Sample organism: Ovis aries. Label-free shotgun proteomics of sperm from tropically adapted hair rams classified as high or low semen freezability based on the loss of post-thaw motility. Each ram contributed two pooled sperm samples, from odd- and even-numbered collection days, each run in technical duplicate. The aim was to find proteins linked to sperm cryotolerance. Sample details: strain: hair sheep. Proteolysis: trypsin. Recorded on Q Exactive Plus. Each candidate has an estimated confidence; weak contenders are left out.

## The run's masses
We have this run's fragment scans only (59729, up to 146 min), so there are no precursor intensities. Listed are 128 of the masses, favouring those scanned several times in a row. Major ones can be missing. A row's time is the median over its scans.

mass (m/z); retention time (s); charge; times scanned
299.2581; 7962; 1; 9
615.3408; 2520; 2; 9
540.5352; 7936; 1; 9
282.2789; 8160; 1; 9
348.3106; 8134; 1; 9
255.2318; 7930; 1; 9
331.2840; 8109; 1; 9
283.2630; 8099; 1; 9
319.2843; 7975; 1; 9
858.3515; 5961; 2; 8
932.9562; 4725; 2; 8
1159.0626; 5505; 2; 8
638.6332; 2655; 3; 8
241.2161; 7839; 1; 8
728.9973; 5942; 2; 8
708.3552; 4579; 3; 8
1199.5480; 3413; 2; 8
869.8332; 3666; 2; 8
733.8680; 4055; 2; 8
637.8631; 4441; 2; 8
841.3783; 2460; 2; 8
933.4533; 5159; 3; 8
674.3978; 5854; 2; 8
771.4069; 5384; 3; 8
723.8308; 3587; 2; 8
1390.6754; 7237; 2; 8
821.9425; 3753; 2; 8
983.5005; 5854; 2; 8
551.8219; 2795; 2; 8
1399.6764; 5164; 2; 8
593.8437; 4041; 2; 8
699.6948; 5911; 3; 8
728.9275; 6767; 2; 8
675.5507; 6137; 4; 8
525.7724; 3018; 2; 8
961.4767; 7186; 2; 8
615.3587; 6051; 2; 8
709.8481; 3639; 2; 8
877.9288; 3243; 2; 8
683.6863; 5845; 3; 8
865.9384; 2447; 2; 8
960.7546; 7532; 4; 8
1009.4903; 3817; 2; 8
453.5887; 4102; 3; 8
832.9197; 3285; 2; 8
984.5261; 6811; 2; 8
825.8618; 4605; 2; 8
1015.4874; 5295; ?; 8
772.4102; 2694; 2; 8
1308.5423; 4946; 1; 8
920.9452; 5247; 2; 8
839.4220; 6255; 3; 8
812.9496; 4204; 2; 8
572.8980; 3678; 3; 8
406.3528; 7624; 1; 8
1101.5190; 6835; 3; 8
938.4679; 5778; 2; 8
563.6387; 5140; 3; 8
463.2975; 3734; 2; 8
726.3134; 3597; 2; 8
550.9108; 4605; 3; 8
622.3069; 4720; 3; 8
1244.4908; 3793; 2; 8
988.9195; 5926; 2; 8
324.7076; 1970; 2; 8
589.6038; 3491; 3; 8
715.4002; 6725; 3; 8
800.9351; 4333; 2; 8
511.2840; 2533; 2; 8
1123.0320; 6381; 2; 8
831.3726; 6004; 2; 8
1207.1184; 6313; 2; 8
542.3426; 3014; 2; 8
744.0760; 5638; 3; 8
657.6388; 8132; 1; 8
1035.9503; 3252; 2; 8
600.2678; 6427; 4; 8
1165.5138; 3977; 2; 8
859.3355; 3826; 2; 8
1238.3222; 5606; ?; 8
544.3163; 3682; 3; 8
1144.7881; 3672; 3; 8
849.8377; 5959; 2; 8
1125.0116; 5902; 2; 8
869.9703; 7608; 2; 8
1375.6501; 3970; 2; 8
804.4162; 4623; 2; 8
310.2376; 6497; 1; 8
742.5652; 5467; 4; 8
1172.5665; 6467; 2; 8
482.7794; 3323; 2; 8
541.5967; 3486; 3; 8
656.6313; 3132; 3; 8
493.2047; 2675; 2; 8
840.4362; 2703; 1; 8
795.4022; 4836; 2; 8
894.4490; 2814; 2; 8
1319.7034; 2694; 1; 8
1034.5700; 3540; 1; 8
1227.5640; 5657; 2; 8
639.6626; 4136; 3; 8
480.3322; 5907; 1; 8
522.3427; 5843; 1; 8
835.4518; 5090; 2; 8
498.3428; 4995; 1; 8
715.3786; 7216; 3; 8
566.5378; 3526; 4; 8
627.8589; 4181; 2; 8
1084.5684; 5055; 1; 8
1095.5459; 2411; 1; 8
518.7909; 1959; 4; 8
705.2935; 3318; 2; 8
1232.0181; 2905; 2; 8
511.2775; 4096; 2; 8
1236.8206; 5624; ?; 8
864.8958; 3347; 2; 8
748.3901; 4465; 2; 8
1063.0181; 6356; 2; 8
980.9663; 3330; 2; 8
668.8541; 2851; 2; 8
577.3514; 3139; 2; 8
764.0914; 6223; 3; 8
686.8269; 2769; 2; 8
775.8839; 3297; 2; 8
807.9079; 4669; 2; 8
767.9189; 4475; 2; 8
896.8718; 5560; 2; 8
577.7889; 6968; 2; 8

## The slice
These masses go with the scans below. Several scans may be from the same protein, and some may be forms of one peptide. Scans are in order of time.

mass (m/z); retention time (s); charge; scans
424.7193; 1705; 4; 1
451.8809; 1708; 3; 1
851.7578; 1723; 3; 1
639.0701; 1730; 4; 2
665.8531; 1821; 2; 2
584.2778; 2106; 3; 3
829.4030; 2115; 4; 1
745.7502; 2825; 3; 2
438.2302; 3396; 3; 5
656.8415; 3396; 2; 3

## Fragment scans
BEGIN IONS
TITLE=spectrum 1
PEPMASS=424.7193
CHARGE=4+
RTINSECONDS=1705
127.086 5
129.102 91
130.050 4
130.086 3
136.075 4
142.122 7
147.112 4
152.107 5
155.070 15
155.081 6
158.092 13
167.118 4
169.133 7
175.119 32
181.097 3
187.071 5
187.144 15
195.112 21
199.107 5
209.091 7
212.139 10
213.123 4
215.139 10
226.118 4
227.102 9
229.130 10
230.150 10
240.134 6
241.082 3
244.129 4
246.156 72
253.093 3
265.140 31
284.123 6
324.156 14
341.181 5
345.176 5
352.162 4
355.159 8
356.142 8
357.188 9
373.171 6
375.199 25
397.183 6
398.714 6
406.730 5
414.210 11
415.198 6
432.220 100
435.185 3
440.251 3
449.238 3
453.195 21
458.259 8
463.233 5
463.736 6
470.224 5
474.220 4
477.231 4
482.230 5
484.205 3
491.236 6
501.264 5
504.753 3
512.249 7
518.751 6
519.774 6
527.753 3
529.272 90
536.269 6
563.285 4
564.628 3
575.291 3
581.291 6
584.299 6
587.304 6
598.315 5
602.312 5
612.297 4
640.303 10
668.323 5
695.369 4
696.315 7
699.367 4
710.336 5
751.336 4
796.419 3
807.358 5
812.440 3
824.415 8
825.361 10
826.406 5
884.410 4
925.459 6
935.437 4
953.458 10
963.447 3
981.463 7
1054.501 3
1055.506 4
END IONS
Rank 1: LTKDEKPPEEPGEAR, probability 0.99
Source protein: EF-hand domain-containing protein (JEQ12_002649, A0A836CZ20)
Peak labels: y4 432.220; y5 529.272; y2 246.156; y1 175.119; y5++ 265.140; y3 375.199; internal PPEE 453.195; internal PP 195.112; a2 187.144; internal PPE 324.156; y1-NH3 158.092; y4-H2O 414.210; internal TK 230.150; y6-H2O 640.303; y2-NH3 229.130; internal TK-H2O 212.139; b2 215.139; internal PE 227.102; y3-H2O 357.188; internal PEE 356.142; b4 458.259; internal PGEA 355.159; internal PE-H2O 209.091; y5-NH3 512.249; y9 981.463; internal PG 155.081; internal EPG 284.123; internal KDE 373.171; b5 587.304; b10++ 584.299; b9++ 519.774; y9++ 491.236; internal PE-CO 199.107; internal TKD 345.176; internal KDEK 501.264; b7++ 406.730; internal GE 187.071; internal PG-CO 127.086; y9-H2O++ 482.230; internal DEKP 470.224; internal KD 244.129; internal TKDE 474.220; internal PP-CO 167.118; y8 884.410; b4-H2O 440.251; y9-H2O 963.447; b10-H2O++ 575.291

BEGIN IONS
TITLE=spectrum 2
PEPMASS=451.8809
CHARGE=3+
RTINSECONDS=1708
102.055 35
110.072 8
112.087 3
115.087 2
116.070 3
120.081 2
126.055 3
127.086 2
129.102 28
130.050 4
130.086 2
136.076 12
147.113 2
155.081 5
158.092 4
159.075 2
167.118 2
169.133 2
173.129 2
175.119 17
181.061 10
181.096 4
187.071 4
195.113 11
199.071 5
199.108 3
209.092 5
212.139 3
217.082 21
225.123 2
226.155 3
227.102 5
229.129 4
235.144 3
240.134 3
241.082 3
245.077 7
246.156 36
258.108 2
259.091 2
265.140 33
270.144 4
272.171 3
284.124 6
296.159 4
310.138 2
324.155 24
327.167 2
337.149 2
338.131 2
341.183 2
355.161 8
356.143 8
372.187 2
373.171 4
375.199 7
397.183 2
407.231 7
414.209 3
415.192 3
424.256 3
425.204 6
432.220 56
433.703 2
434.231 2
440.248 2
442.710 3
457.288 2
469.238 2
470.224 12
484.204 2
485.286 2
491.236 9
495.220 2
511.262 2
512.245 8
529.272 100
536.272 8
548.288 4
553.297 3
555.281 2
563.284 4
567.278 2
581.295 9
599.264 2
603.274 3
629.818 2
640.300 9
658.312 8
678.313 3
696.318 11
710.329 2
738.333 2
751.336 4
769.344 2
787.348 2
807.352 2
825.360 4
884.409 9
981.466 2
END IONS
Relative to scan 1, the neutral mass is about 342.23 Da lighter. Recurring here: that scan's y2, y3, y4, y5, y5++, y8, y9 and y9++. Shifted by that mass: that scan's b5 to 245.077 (b2 here).
Rank 1: DEKPPEEPGEAR, probability 0.99
Source protein: EF-hand domain-containing protein (JEQ12_002649, A0A836CZ20)
Peak labels: y5 529.272; y4 432.220; y2 246.156; Imm-E 102.055; y5++ 265.140; internal PPE 324.155; a2 217.082; y1 175.119; b4 470.224; internal PP 195.113; b6 696.318; y6-H2O 640.300; y8 884.409; y9++ 491.236; y5-NH3 512.245; b3-NH3 356.143; y6 658.312; b3-H2O 355.161; y3 375.199; b2 245.077; internal EPG 284.124; b4-NH3++ 227.102; internal PG 155.081; b7 825.360; y2-NH3 229.129; b3 373.171; internal GE 187.071; y1-NH3 158.092; y4-NH3 415.192; Imm-R-NH3 112.087; internal KP 226.155; internal EE-H2O 241.082; b6-H2O 678.313; y8++ 442.710; y4-H2O 414.209; internal GEA 258.108; internal EE 259.091; y8-H2O++ 433.703; y9 981.466; internal PP-CO 167.118; internal PG-CO 127.086; b5 567.278; y7-H2O 769.344; y5-H2O 511.262; internal GE-CO 159.075; b7-H2O 807.352; y10++ 555.281

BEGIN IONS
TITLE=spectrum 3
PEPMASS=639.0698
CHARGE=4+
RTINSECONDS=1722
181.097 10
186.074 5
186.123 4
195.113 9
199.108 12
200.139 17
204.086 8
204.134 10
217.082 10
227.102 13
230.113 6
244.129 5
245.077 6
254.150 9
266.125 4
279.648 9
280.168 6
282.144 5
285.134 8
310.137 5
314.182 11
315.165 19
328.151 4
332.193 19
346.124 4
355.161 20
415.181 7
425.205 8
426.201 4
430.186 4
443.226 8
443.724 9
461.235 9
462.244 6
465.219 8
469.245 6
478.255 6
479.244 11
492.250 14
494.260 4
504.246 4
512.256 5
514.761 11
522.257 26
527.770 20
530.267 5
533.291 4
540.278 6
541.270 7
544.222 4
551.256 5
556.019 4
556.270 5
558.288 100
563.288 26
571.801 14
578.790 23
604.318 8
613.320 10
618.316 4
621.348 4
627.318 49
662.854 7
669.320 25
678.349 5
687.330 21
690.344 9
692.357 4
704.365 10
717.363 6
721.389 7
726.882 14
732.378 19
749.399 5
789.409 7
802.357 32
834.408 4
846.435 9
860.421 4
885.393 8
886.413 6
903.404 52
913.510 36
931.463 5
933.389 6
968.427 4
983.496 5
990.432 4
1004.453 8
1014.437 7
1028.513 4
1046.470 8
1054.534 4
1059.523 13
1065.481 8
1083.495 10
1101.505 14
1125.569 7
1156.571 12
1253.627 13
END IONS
Rank 1: AKPPPTEPAVGHAAQPTTDEPEQGK, probability 0.99
Source protein: EF-hand domain-containing protein (JEQ12_002649, A0A836CZ20)
Peak labels: y5 558.288; y8 903.404; y7 802.357; internal PPPTE 522.257; y6-H2O 669.320; y6 687.330; internal PEQ 355.161; y3 332.193; y3-NH3 315.165; b2 200.139; b15++ 726.882; y10 1101.505; y3-H2O 314.182; y2 204.134; b7-NH3 704.365; y10-H2O 1083.495; y5++ 279.648; y4 461.235; y4-H2O 443.226; internal PPTE 425.205; y8-H2O 885.393; y9 1004.453; internal PTTD 415.181; b14++ 662.854; b7 721.389; y5-H2O 540.278; internal PAVGH 462.244; b3-NH3 280.168; y10++ 551.256; internal PTE 328.151; internal TDE 346.124; internal PTTDE 544.222; y2-H2O 186.123; internal GHA 266.125

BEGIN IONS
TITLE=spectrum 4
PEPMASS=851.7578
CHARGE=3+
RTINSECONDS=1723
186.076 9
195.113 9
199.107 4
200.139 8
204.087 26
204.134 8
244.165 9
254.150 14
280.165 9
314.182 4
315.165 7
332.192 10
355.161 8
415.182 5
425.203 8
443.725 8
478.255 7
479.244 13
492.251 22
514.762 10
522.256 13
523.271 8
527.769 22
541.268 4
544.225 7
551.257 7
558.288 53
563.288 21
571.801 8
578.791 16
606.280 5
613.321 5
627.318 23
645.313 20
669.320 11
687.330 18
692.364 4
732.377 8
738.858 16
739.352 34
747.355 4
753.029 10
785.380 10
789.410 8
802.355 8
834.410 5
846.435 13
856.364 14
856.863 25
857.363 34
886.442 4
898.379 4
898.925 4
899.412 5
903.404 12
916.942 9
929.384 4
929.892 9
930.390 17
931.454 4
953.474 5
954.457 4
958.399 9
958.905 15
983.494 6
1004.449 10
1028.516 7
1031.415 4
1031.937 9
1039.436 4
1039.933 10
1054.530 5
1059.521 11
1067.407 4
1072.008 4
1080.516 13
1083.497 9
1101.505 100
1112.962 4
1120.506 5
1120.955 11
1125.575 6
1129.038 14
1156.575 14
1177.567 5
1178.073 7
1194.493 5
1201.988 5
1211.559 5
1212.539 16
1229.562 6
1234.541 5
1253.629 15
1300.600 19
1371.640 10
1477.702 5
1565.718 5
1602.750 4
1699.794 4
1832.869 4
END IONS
The same neutral mass as scan 3, at another charge and at about the same time. Recurring here: scan 3's y3, y5, y6, y7, y8, y9, y10 and y10++.
Rank 1: AKPPPTEPAVGHAAQPTTDEPEQGK, probability 0.99
Source protein: EF-hand domain-containing protein (JEQ12_002649, A0A836CZ20)
Peak labels: y10 1101.505; y5 558.288; y12 1300.600; y6 687.330; y11-NH3 1212.539; y22++ 1129.038; internal PPPTE 522.256; y21++ 1080.516; y8 903.404; y6-H2O 669.320; y3 332.192; y22+++ 753.029; y23+++ 785.380; y13 1371.640; y9 1004.449; b3-NH3 280.165; y18++ 916.942; y10-H2O 1083.497; y2 204.134; internal PPTE 425.203; y7 802.355; b2 200.139; internal PEQ 355.161; y3-NH3 315.165; y23++ isotope 1178.073; internal PTTDE 544.225; y10++ 551.257; y11 1229.562; internal PTTD 415.182; y15 1565.718; y11-H2O++ 606.280; y11-H2O 1211.559; y23++ 1177.567; y21-NH3++ 1072.008; y3-H2O 314.182; y18 1832.869

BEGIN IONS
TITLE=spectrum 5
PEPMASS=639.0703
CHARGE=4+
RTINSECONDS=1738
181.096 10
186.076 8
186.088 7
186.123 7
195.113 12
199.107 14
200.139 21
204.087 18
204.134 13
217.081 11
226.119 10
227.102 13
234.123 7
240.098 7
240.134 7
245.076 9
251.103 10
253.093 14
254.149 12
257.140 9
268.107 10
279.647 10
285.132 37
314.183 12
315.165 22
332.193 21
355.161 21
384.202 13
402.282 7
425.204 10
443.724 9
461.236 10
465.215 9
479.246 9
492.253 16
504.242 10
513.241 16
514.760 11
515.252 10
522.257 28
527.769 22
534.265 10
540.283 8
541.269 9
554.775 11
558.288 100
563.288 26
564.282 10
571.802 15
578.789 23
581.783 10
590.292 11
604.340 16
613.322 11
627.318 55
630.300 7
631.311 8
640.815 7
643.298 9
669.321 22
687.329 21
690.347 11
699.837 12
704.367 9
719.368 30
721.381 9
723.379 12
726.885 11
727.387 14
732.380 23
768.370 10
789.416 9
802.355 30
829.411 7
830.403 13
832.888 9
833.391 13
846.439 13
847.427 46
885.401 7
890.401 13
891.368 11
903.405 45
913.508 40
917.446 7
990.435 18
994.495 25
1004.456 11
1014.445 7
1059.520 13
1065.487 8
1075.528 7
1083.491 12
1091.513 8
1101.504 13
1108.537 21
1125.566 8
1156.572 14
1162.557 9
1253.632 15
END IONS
The same neutral mass as scan 4, at another charge and at about the same time. Recurring here: that scan's y2, y3, y5, y6, y7, y8, y9 and y10.
Rank 1: AKPPPTEPAVGHAAQPTTDEPEQGK, probability 0.99
Source protein: EF-hand domain-containing protein (JEQ12_002649, A0A836CZ20)
Peak labels: y5 558.288; y8 903.405; y7 802.355; internal PPPTE 522.257; y6-H2O 669.321; y3-NH3 315.165; b2 200.139; internal PEQ 355.161; y3 332.193; y6 687.329; b15++ isotope 727.387; y10 1101.504; y16++ isotope 833.391; y2 204.134; y10-H2O 1083.491; y3-H2O 314.183; b15++ 726.885; y9 1004.456; internal PPTE 425.204; y4 461.236; y5++ 279.647; b7-NH3 704.367; b7 721.381; y16++ 832.888; y5-H2O 540.283; y2-H2O 186.123; y8-H2O 885.401

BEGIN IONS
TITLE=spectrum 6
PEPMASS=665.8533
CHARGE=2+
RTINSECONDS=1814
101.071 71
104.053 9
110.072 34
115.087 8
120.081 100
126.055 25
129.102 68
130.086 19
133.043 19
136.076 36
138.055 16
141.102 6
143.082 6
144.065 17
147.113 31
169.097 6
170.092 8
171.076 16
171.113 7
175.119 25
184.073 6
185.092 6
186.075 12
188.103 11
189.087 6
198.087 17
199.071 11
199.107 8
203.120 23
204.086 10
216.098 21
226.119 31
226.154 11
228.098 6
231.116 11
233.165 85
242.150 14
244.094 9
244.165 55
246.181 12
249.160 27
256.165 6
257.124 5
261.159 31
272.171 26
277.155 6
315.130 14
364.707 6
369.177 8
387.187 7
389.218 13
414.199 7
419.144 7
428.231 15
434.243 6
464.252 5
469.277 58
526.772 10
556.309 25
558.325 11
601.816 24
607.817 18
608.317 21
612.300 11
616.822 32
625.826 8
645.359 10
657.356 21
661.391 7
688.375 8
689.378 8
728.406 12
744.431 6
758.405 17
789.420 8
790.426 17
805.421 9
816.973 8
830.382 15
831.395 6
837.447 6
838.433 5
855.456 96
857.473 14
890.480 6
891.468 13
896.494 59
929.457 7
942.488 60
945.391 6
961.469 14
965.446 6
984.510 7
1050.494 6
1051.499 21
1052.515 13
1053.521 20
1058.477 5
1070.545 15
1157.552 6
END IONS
Rank 1: FLQSPTTSPQPK, probability 0.99
Source protein: EF-hand domain-containing protein (JEQ12_002649, A0A836CZ20)
Peak labels: Imm-F 120.081; y8 855.456; a2 233.165; Imm-Q 101.071; y1-H2O 129.102; y9 942.488; y4 469.277; y2 244.165; y1 147.113; b2 261.159; y5 556.309; y6 657.356; y10-NH3 1053.521; y1-NH3 130.086; y7 758.405; y8++ 428.231; y10 1070.545; b3 389.218; y2-H2O 226.154; internal PTTSPQ 612.300; y10-H2O++ 526.772; internal QSPT 414.199; internal SPTT 387.187; y8-H2O 837.447; y8-NH3 838.433

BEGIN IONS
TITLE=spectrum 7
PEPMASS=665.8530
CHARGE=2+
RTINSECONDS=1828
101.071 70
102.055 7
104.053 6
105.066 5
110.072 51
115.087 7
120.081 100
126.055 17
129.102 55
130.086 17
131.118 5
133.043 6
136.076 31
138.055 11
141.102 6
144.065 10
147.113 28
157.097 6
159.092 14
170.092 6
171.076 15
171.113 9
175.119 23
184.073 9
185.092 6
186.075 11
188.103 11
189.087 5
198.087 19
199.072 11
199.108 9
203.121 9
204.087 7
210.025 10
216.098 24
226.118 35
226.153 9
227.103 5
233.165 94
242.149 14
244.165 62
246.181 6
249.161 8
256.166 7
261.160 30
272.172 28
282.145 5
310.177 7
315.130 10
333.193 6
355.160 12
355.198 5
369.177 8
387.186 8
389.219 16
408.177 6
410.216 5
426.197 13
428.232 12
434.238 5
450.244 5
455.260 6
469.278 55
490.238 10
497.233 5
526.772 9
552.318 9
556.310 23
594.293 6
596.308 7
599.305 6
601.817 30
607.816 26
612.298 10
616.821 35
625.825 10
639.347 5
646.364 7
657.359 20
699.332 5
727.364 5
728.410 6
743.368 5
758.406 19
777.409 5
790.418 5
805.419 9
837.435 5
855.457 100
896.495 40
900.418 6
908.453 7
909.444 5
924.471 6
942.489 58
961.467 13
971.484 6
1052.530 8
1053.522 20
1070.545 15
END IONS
The same precursor as scan 6 and at about the same time. The peaks in common include that scan's y4, y5, y6, y7, y8, y8++, y9 and y10.
Rank 1: FLQSPTTSPQPK, probability 0.99
Source protein: EF-hand domain-containing protein (JEQ12_002649, A0A836CZ20)
Peak labels: Imm-F 120.081; y8 855.457; a2 233.165; Imm-Q 101.071; y2 244.165; y9 942.489; y1-H2O 129.102; y4 469.278; internal PQ 226.118; b2 261.160; y1 147.113; internal QS 216.098; y5 556.310; y10-NH3 1053.522; y6 657.359; internal QS-H2O 198.087; y7 758.406; y1-NH3 130.086; b3 389.219; internal TS-H2O 171.076; y10 1070.545; internal LQ 242.149; y8++ 428.232; internal QS-CO 188.103; internal PTTSPQ 612.298; internal PT 199.108; y10-H2O++ 526.772; y2-H2O 226.153; internal PT-CO 171.113; y10-H2O 1052.530; internal SPTT 387.186; internal SP 185.092; y9-H2O 924.471; internal SP-CO 157.097; y6-H2O 639.347; internal TS 189.087; y3-NH3 355.198

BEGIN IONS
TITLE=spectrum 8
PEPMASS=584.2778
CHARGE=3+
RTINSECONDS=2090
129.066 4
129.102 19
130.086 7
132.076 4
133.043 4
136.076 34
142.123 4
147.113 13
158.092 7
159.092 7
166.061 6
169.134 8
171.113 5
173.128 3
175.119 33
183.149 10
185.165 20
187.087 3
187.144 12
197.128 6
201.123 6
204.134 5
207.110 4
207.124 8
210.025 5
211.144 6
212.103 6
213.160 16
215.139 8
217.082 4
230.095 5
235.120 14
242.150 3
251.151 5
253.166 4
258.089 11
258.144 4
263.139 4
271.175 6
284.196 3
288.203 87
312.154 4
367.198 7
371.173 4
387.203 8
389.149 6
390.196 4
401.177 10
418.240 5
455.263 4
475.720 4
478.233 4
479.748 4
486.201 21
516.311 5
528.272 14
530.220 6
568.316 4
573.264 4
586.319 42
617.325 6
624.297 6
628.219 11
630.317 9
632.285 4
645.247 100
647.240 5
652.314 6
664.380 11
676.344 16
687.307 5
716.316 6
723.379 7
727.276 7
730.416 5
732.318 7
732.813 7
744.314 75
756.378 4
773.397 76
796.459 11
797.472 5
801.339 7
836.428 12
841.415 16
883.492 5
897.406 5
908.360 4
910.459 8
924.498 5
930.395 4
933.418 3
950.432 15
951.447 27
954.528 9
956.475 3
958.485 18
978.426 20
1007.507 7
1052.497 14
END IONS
Rank 1: REDEDVPHPC(+57.02)LDLR, probability 0.99
Source protein: EF-hand domain-containing protein (JEQ12_002649, A0A836CZ20)
Peak labels: b5 645.247; y2 288.203; y6 773.397; b6 744.314; y1 175.119; internal PC(+57.02)LD 486.201; b8 978.426; y5 676.344; a8 950.432; internal PH 235.120; internal PC(+57.02) 258.089; b5-NH3 628.219; b3 401.177; internal PH-CO 207.124; y6++ 387.203; y7 910.459; internal VP-CO 169.134; b12++ isotope 732.813; b12++ 732.318; y8 1007.507; y1-NH3 158.092; b4 530.220; y2-NH3 271.175; internal VP 197.128; internal C(+57.02)LD 389.149; a6 716.316; y4 516.311; internal PC(+57.02)-CO 230.095; internal DVP 312.154; Imm-C(cam) 133.043; internal PC(+57.02)L 371.173
Likely also present: VLASPIPVDQK, 2+, precursor 583.84. Ions: y1 147.113; b2 213.160; b3 284.196; y3 390.196; y5 586.319; y7 796.459; y8 883.492; y9 954.528

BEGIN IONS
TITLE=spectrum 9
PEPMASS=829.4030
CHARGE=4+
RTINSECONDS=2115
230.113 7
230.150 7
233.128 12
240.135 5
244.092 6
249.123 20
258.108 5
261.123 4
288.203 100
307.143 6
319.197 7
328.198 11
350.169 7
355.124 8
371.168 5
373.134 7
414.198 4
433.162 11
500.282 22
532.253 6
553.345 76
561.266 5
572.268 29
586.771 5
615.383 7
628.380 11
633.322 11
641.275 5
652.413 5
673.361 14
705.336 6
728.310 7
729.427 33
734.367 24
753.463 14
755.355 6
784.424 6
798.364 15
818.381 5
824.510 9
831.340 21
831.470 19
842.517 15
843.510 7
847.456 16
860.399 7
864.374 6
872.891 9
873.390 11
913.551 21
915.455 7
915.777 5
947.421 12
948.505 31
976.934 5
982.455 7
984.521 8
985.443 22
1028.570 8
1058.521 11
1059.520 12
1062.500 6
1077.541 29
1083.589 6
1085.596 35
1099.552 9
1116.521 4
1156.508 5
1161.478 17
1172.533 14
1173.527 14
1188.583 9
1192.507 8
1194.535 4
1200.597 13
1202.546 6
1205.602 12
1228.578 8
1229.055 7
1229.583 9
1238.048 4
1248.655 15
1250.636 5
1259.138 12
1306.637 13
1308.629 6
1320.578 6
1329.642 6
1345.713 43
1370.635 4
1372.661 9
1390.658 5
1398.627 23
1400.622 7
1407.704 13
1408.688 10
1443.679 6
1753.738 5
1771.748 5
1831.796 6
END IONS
Rank 1: AKQEDPEPQGYREESPQPYGDALTKPDIR, probability 0.99
Source protein: EF-hand domain-containing protein (JEQ12_002649, A0A836CZ20)
Peak labels: y2 288.203; y12 1345.713; y10 1085.596; y6 729.427; b5 572.268; y4 500.282; b17++ 985.443; y8 913.551; y11 1248.655; b7 798.364; y7 842.517; y12++ 673.361; y22++ 1259.138; b15++ isotope 873.390; b3 328.198; y5 628.380; y7-H2O 824.510; b15++ 872.891; internal QED-H2O 355.124; y9 1028.570; internal QED 373.134; b10-H2O 1062.500; internal GDA 244.092; b15-NH3++ 864.374; b17-NH3++ 976.934
Likely also present: TLNETDC(+57.02)ATVPPAIR, 2+, precursor 829.42. Ions: y5 553.345; y6 652.413; y7 753.463; y10 1099.552; y12 1329.642; b13 1370.635

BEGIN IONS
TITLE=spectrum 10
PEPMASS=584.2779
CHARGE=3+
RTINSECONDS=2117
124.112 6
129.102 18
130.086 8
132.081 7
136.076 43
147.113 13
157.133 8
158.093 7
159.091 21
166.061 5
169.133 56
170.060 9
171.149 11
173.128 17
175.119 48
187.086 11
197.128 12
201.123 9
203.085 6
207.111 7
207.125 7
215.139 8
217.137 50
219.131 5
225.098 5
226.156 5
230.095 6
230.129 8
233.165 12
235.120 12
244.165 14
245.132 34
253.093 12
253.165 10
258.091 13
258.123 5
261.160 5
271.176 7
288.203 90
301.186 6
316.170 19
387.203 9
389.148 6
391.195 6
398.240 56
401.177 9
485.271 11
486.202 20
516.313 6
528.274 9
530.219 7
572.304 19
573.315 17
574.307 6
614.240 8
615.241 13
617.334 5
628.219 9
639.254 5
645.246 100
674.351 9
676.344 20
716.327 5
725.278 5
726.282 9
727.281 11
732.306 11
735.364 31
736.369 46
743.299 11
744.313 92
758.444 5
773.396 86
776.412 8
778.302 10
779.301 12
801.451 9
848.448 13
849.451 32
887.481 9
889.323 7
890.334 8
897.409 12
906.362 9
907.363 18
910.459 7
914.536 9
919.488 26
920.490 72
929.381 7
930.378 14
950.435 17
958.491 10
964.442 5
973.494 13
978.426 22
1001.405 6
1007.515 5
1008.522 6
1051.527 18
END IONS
The same precursor as scan 8 and at about the same time. Shared peaks include that scan's y1, y2, y4, y5, y6, y6++, y7 and y8.
Rank 1: REDEDVPHPC(+57.02)LDLR, probability 0.99
Source protein: EF-hand domain-containing protein (JEQ12_002649, A0A836CZ20)
Peak labels: b5 645.246; b6 744.313; y2 288.203; y6 773.396; y1 175.119; b8 978.426; internal PC(+57.02)LD 486.202; y5 676.344; a8 950.435; b5-NH3 628.219; b3 401.177; y6++ 387.203; y7 910.459; y2-NH3 271.176; y1-NH3 158.093; b4 530.219; y4 516.313; internal C(+57.02)LD 389.148; y8 isotope 1008.522; y8 1007.515

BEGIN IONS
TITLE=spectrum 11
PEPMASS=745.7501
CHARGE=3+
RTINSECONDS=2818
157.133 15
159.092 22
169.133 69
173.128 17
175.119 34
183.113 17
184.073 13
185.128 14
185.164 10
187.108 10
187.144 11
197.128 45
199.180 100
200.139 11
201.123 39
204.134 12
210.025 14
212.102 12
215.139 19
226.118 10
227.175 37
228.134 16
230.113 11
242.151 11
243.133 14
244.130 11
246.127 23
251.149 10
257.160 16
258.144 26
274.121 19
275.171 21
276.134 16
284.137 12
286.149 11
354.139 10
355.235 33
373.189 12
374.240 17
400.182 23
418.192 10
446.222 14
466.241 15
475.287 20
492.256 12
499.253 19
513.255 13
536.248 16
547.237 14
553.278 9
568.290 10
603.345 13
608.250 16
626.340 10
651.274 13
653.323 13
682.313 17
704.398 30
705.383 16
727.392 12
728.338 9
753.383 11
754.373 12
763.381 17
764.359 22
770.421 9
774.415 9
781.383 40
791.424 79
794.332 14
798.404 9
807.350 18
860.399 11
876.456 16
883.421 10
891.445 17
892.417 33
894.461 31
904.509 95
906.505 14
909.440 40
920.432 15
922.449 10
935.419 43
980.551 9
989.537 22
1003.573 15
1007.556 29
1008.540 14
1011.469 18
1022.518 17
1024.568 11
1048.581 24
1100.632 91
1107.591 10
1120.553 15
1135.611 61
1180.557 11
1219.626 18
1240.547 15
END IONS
Rank 1: LIQVSEHSLQPVISTQTVQK, probability 0.99
Source protein: EF-hand domain-containing protein (JEQ12_002649, A0A836CZ20)
Peak labels: a2 199.180; y8 904.509; y10 1100.632; y7 791.424; b10 1135.611; b2 227.175; b3 355.235; b8 894.461; y6 704.398; b9 1007.556; y2-NH3 258.144; b9-H2O 989.537; y2 275.171; y4 475.287; y3 374.240; y2-H2O 257.160; b8-H2O 876.456; y9 1003.573; internal HSLQ 466.241; y5 603.345; internal STQT 418.192; internal SEH 354.139

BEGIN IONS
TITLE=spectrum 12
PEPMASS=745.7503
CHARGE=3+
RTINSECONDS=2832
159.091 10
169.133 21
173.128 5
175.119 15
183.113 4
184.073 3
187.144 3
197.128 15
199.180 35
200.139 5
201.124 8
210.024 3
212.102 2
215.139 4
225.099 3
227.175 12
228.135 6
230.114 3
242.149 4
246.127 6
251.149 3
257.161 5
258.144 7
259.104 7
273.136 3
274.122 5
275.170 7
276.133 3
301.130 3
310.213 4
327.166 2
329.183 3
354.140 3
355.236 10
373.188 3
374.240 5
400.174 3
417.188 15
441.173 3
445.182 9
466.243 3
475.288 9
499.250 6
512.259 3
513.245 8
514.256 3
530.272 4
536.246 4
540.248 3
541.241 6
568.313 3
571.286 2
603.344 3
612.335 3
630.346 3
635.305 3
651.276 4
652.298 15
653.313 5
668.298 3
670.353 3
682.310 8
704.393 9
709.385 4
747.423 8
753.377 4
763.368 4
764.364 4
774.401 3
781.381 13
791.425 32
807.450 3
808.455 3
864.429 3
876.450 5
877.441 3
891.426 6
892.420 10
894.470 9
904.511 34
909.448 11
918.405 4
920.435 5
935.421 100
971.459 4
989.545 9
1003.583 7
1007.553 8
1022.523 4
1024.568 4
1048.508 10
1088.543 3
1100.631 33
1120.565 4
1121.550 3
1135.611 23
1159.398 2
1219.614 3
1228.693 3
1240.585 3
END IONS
The same precursor as scan 11 and at about the same time. The peaks in common include that scan's y3, y4, y5, y6, y7, y8, y9 and y10.
Rank 1: LIQVSEHSLQPVISTQTVQK, probability 0.99
Source protein: EF-hand domain-containing protein (JEQ12_002649, A0A836CZ20)
Peak labels: a2 199.180; y8 904.511; y10 1100.631; y7 791.425; b10 1135.611; b2 227.175; b3 355.236; y4 475.288; y6 704.393; b8 894.470; b9-H2O 989.545; b9 1007.553; y9 1003.583; y2-NH3 258.144; y2 275.170; y2-H2O 257.161; y3 374.240; b8-H2O 876.450; internal PVI 310.213; b8-NH3 877.441; y5 603.344; internal HSLQ 466.243; b10++ 568.313; internal SEH 354.140; internal SLQ 329.183; y7-NH3 774.401; y11 1228.693; internal SEHS 441.173

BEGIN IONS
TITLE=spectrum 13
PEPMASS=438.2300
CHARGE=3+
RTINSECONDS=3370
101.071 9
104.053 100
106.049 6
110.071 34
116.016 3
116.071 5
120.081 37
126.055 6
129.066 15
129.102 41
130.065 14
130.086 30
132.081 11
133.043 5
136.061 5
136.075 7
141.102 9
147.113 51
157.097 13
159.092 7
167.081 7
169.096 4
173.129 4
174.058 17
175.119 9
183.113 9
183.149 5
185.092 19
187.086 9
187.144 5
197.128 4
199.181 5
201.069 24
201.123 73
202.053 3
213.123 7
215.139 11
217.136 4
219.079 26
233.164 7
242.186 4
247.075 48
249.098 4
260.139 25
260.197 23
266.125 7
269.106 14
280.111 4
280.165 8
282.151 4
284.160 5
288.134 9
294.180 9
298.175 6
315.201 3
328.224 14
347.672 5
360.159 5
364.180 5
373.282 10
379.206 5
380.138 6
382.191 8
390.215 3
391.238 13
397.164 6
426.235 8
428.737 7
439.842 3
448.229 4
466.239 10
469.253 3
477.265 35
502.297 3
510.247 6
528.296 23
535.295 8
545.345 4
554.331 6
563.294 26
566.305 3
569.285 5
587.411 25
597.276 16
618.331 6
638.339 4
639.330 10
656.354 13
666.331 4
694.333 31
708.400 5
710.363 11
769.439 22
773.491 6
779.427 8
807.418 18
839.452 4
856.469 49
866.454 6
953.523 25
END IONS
Rank 1: MDLPSLQHMIK, probability 0.99
Source protein: EF-hand domain-containing protein (JEQ12_002649, A0A836CZ20)
Peak labels: Imm-M 104.053; y1 147.113; y7 856.469; b2 247.075; y1-H2O 129.102; y8++ 477.265; Imm-H 110.071; internal PSLQHM 694.333; y1-NH3 130.086; internal PSLQH 563.294; a2 219.079; y8 953.523; y4 528.296; y2 260.197; y6 769.439; y5 656.354; y3 391.238; internal SLQH 466.239; Imm-Q 101.071; internal LPS-H2O 280.165; internal PSLQ 426.235; internal HMI 382.191; y7++ 428.737; internal LQHM 510.247; internal QHM 397.164; internal LPS 298.175; internal LQH 379.206; b3 360.159; y7-NH3 839.452; y2-H2O 242.186

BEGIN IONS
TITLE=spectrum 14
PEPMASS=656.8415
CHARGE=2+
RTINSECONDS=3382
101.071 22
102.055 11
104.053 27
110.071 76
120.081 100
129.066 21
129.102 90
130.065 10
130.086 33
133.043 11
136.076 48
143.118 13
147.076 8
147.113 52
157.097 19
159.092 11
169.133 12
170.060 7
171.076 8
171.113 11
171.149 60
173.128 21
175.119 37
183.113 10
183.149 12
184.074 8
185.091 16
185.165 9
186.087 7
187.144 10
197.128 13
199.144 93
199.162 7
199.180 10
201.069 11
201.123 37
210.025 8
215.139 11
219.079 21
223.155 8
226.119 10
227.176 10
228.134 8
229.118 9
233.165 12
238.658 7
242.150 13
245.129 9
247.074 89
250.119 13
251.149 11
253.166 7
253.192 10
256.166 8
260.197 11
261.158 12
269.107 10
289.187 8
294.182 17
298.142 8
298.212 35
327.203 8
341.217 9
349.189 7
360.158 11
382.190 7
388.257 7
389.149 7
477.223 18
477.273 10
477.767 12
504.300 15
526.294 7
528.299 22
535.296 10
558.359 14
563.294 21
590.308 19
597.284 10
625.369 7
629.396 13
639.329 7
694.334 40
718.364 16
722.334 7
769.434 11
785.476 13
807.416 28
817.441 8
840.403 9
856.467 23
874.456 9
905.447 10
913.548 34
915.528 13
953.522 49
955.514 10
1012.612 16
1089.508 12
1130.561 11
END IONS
The same neutral mass as scan 13, at another charge and at about the same time. The peaks in common include that scan's b3, y1, y2, y4, y6, y7, y8 and y8++.
Rank 1: MDLPSLQHMIK, probability 0.99
Source protein: EF-hand domain-containing protein (JEQ12_002649, A0A836CZ20)
Peak labels: y1-H2O 129.102; b2 247.074; Imm-H 110.071; y1 147.113; y8 953.522; internal PSLQHM 694.334; y1-NH3 130.086; Imm-M 104.053; y7 856.467; Imm-Q 101.071; y4 528.299; a2 219.079; internal PSLQH 563.294; y6 769.434; b3 360.158; y2 260.197; y8++ 477.273; internal HMI 382.190

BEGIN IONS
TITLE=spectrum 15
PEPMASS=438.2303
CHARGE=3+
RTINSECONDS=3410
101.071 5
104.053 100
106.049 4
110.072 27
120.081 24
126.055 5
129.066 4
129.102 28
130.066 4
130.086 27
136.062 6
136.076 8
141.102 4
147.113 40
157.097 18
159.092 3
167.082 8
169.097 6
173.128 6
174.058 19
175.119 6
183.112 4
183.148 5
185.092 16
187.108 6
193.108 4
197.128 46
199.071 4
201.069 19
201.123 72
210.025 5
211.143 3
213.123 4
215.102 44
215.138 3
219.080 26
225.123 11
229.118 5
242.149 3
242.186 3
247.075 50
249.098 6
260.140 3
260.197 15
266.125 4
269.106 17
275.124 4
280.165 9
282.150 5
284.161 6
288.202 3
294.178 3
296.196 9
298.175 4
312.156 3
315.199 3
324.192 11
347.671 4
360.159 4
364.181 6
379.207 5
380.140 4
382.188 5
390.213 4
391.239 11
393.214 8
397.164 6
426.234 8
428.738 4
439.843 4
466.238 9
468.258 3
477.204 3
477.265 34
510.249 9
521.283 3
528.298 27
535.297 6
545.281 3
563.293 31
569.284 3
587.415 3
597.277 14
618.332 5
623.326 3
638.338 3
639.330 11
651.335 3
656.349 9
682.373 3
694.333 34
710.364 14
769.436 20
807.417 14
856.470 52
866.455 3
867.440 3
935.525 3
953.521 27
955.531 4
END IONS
The same neutral mass as scan 14, at another charge and at about the same time. Recurring here: that scan's b3, y1, y2, y4, y6, y7, y8 and y8++.
Rank 1: MDLPSLQHMIK, probability 0.99
Source protein: EF-hand domain-containing protein (JEQ12_002649, A0A836CZ20)
Peak labels: Imm-M 104.053; internal SL 201.123; y7 856.470; b2 247.075; y1 147.113; internal PSLQHM 694.333; y8++ 477.265; internal PSLQH 563.293; y1-H2O 129.102; y4 528.298; y8 953.521; y1-NH3 130.086; Imm-H 110.072; a2 219.080; y6 769.436; internal PS-CO 157.097; internal HM 269.106; internal PS 185.092; y2 260.197; y5-NH3 639.330; y3 391.239; y5 656.349; internal SLQH 466.238; internal LQHM 510.249; internal LPS-H2O 280.165; internal PS-H2O 167.082; internal PSLQ 426.234; internal SL-CO 173.128; internal QHM 397.164; internal DL 229.118; internal HMI 382.188; Imm-Q 101.071; internal LP-CO 183.148; internal LQH 379.207; internal SL-H2O 183.112; y7++ 428.738; internal LPS 298.175; b3 360.159; internal QH 266.125; y8-H2O 935.525; y2-H2O 242.186; y8-H2O++ 468.258; internal LP 211.143; internal LQ 242.149

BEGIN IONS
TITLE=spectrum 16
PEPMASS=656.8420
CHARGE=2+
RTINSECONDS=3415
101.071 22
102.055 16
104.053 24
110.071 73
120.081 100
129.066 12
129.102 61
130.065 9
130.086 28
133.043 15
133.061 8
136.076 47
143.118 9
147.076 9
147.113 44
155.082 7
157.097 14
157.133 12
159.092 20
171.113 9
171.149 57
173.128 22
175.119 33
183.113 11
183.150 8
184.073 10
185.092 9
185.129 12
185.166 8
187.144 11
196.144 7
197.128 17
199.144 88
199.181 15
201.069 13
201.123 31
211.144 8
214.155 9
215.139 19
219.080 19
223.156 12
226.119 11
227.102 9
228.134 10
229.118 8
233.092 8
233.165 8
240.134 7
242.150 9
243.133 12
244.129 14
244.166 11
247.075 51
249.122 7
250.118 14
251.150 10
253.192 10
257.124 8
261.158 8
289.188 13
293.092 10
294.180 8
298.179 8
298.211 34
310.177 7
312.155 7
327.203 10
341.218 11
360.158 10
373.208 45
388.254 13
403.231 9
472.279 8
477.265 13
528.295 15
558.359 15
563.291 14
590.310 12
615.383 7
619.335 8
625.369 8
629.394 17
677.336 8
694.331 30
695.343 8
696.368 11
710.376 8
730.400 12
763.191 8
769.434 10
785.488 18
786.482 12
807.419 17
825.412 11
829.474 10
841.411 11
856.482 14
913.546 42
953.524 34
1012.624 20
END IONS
Same neutral mass as scan 15, at another charge and at about the same time. Recurring here: scan 15's b2, b3, y1, y4, y6, y8 and y8++.
Rank 1: MDLPSLQHMIK, probability 0.99
Source protein: EF-hand domain-containing protein (JEQ12_002649, A0A836CZ20)
Peak labels: Imm-H 110.071; y1-H2O 129.102; b2 247.075; y1 147.113; y8 953.524; y1-NH3 130.086; Imm-M 104.053; Imm-Q 101.071; a2 219.080; y4 528.295; y8++ 477.265; y6 769.434; b3 360.158
Likely also present: VVVVGAGVAGLVAAK, 2+, precursor 655.41. Ions: b2 199.144; y3 289.188; b3 298.211; y4 388.254; y6 558.359; y7 629.394; y9 785.488; y11 913.546

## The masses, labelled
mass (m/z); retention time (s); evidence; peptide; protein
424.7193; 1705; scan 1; LTKDEKPPEEPGEAR; EF-hand domain-containing protein (A0A836CZ20)
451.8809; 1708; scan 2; DEKPPEEPGEAR; EF-hand domain-containing protein (A0A836CZ20)
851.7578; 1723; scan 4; AKPPPTEPAVGHAAQPTTDEPEQGK; EF-hand domain-containing protein (A0A836CZ20)
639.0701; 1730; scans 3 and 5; AKPPPTEPAVGHAAQPTTDEPEQGK; EF-hand domain-containing protein (A0A836CZ20)
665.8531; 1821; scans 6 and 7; FLQSPTTSPQPK; EF-hand domain-containing protein (A0A836CZ20)
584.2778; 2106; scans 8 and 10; REDEDVPHPC(+57.02)LDLR; EF-hand domain-containing protein (A0A836CZ20)
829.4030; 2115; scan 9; AKQEDPEPQGYREESPQPYGDALTKPDIR; EF-hand domain-containing protein (A0A836CZ20)
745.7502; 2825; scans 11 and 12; LIQVSEHSLQPVISTQTVQK; EF-hand domain-containing protein (A0A836CZ20)
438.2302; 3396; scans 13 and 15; MDLPSLQHMIK; EF-hand domain-containing protein (A0A836CZ20)
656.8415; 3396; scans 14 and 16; MDLPSLQHMIK; EF-hand domain-containing protein (A0A836CZ20)

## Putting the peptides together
- Scans 1, 2, 3, 4, 5, 6, 7, 8, 9, 10, 11, 12, 13, 14, 15 and 16: 8 peptides of EF-hand domain-containing protein (JEQ12_002649, A0A836CZ20). These scans cover residues 293-321, 356-375, 449-459, 465-504, 512-525 and 540-551 of its 823 residues.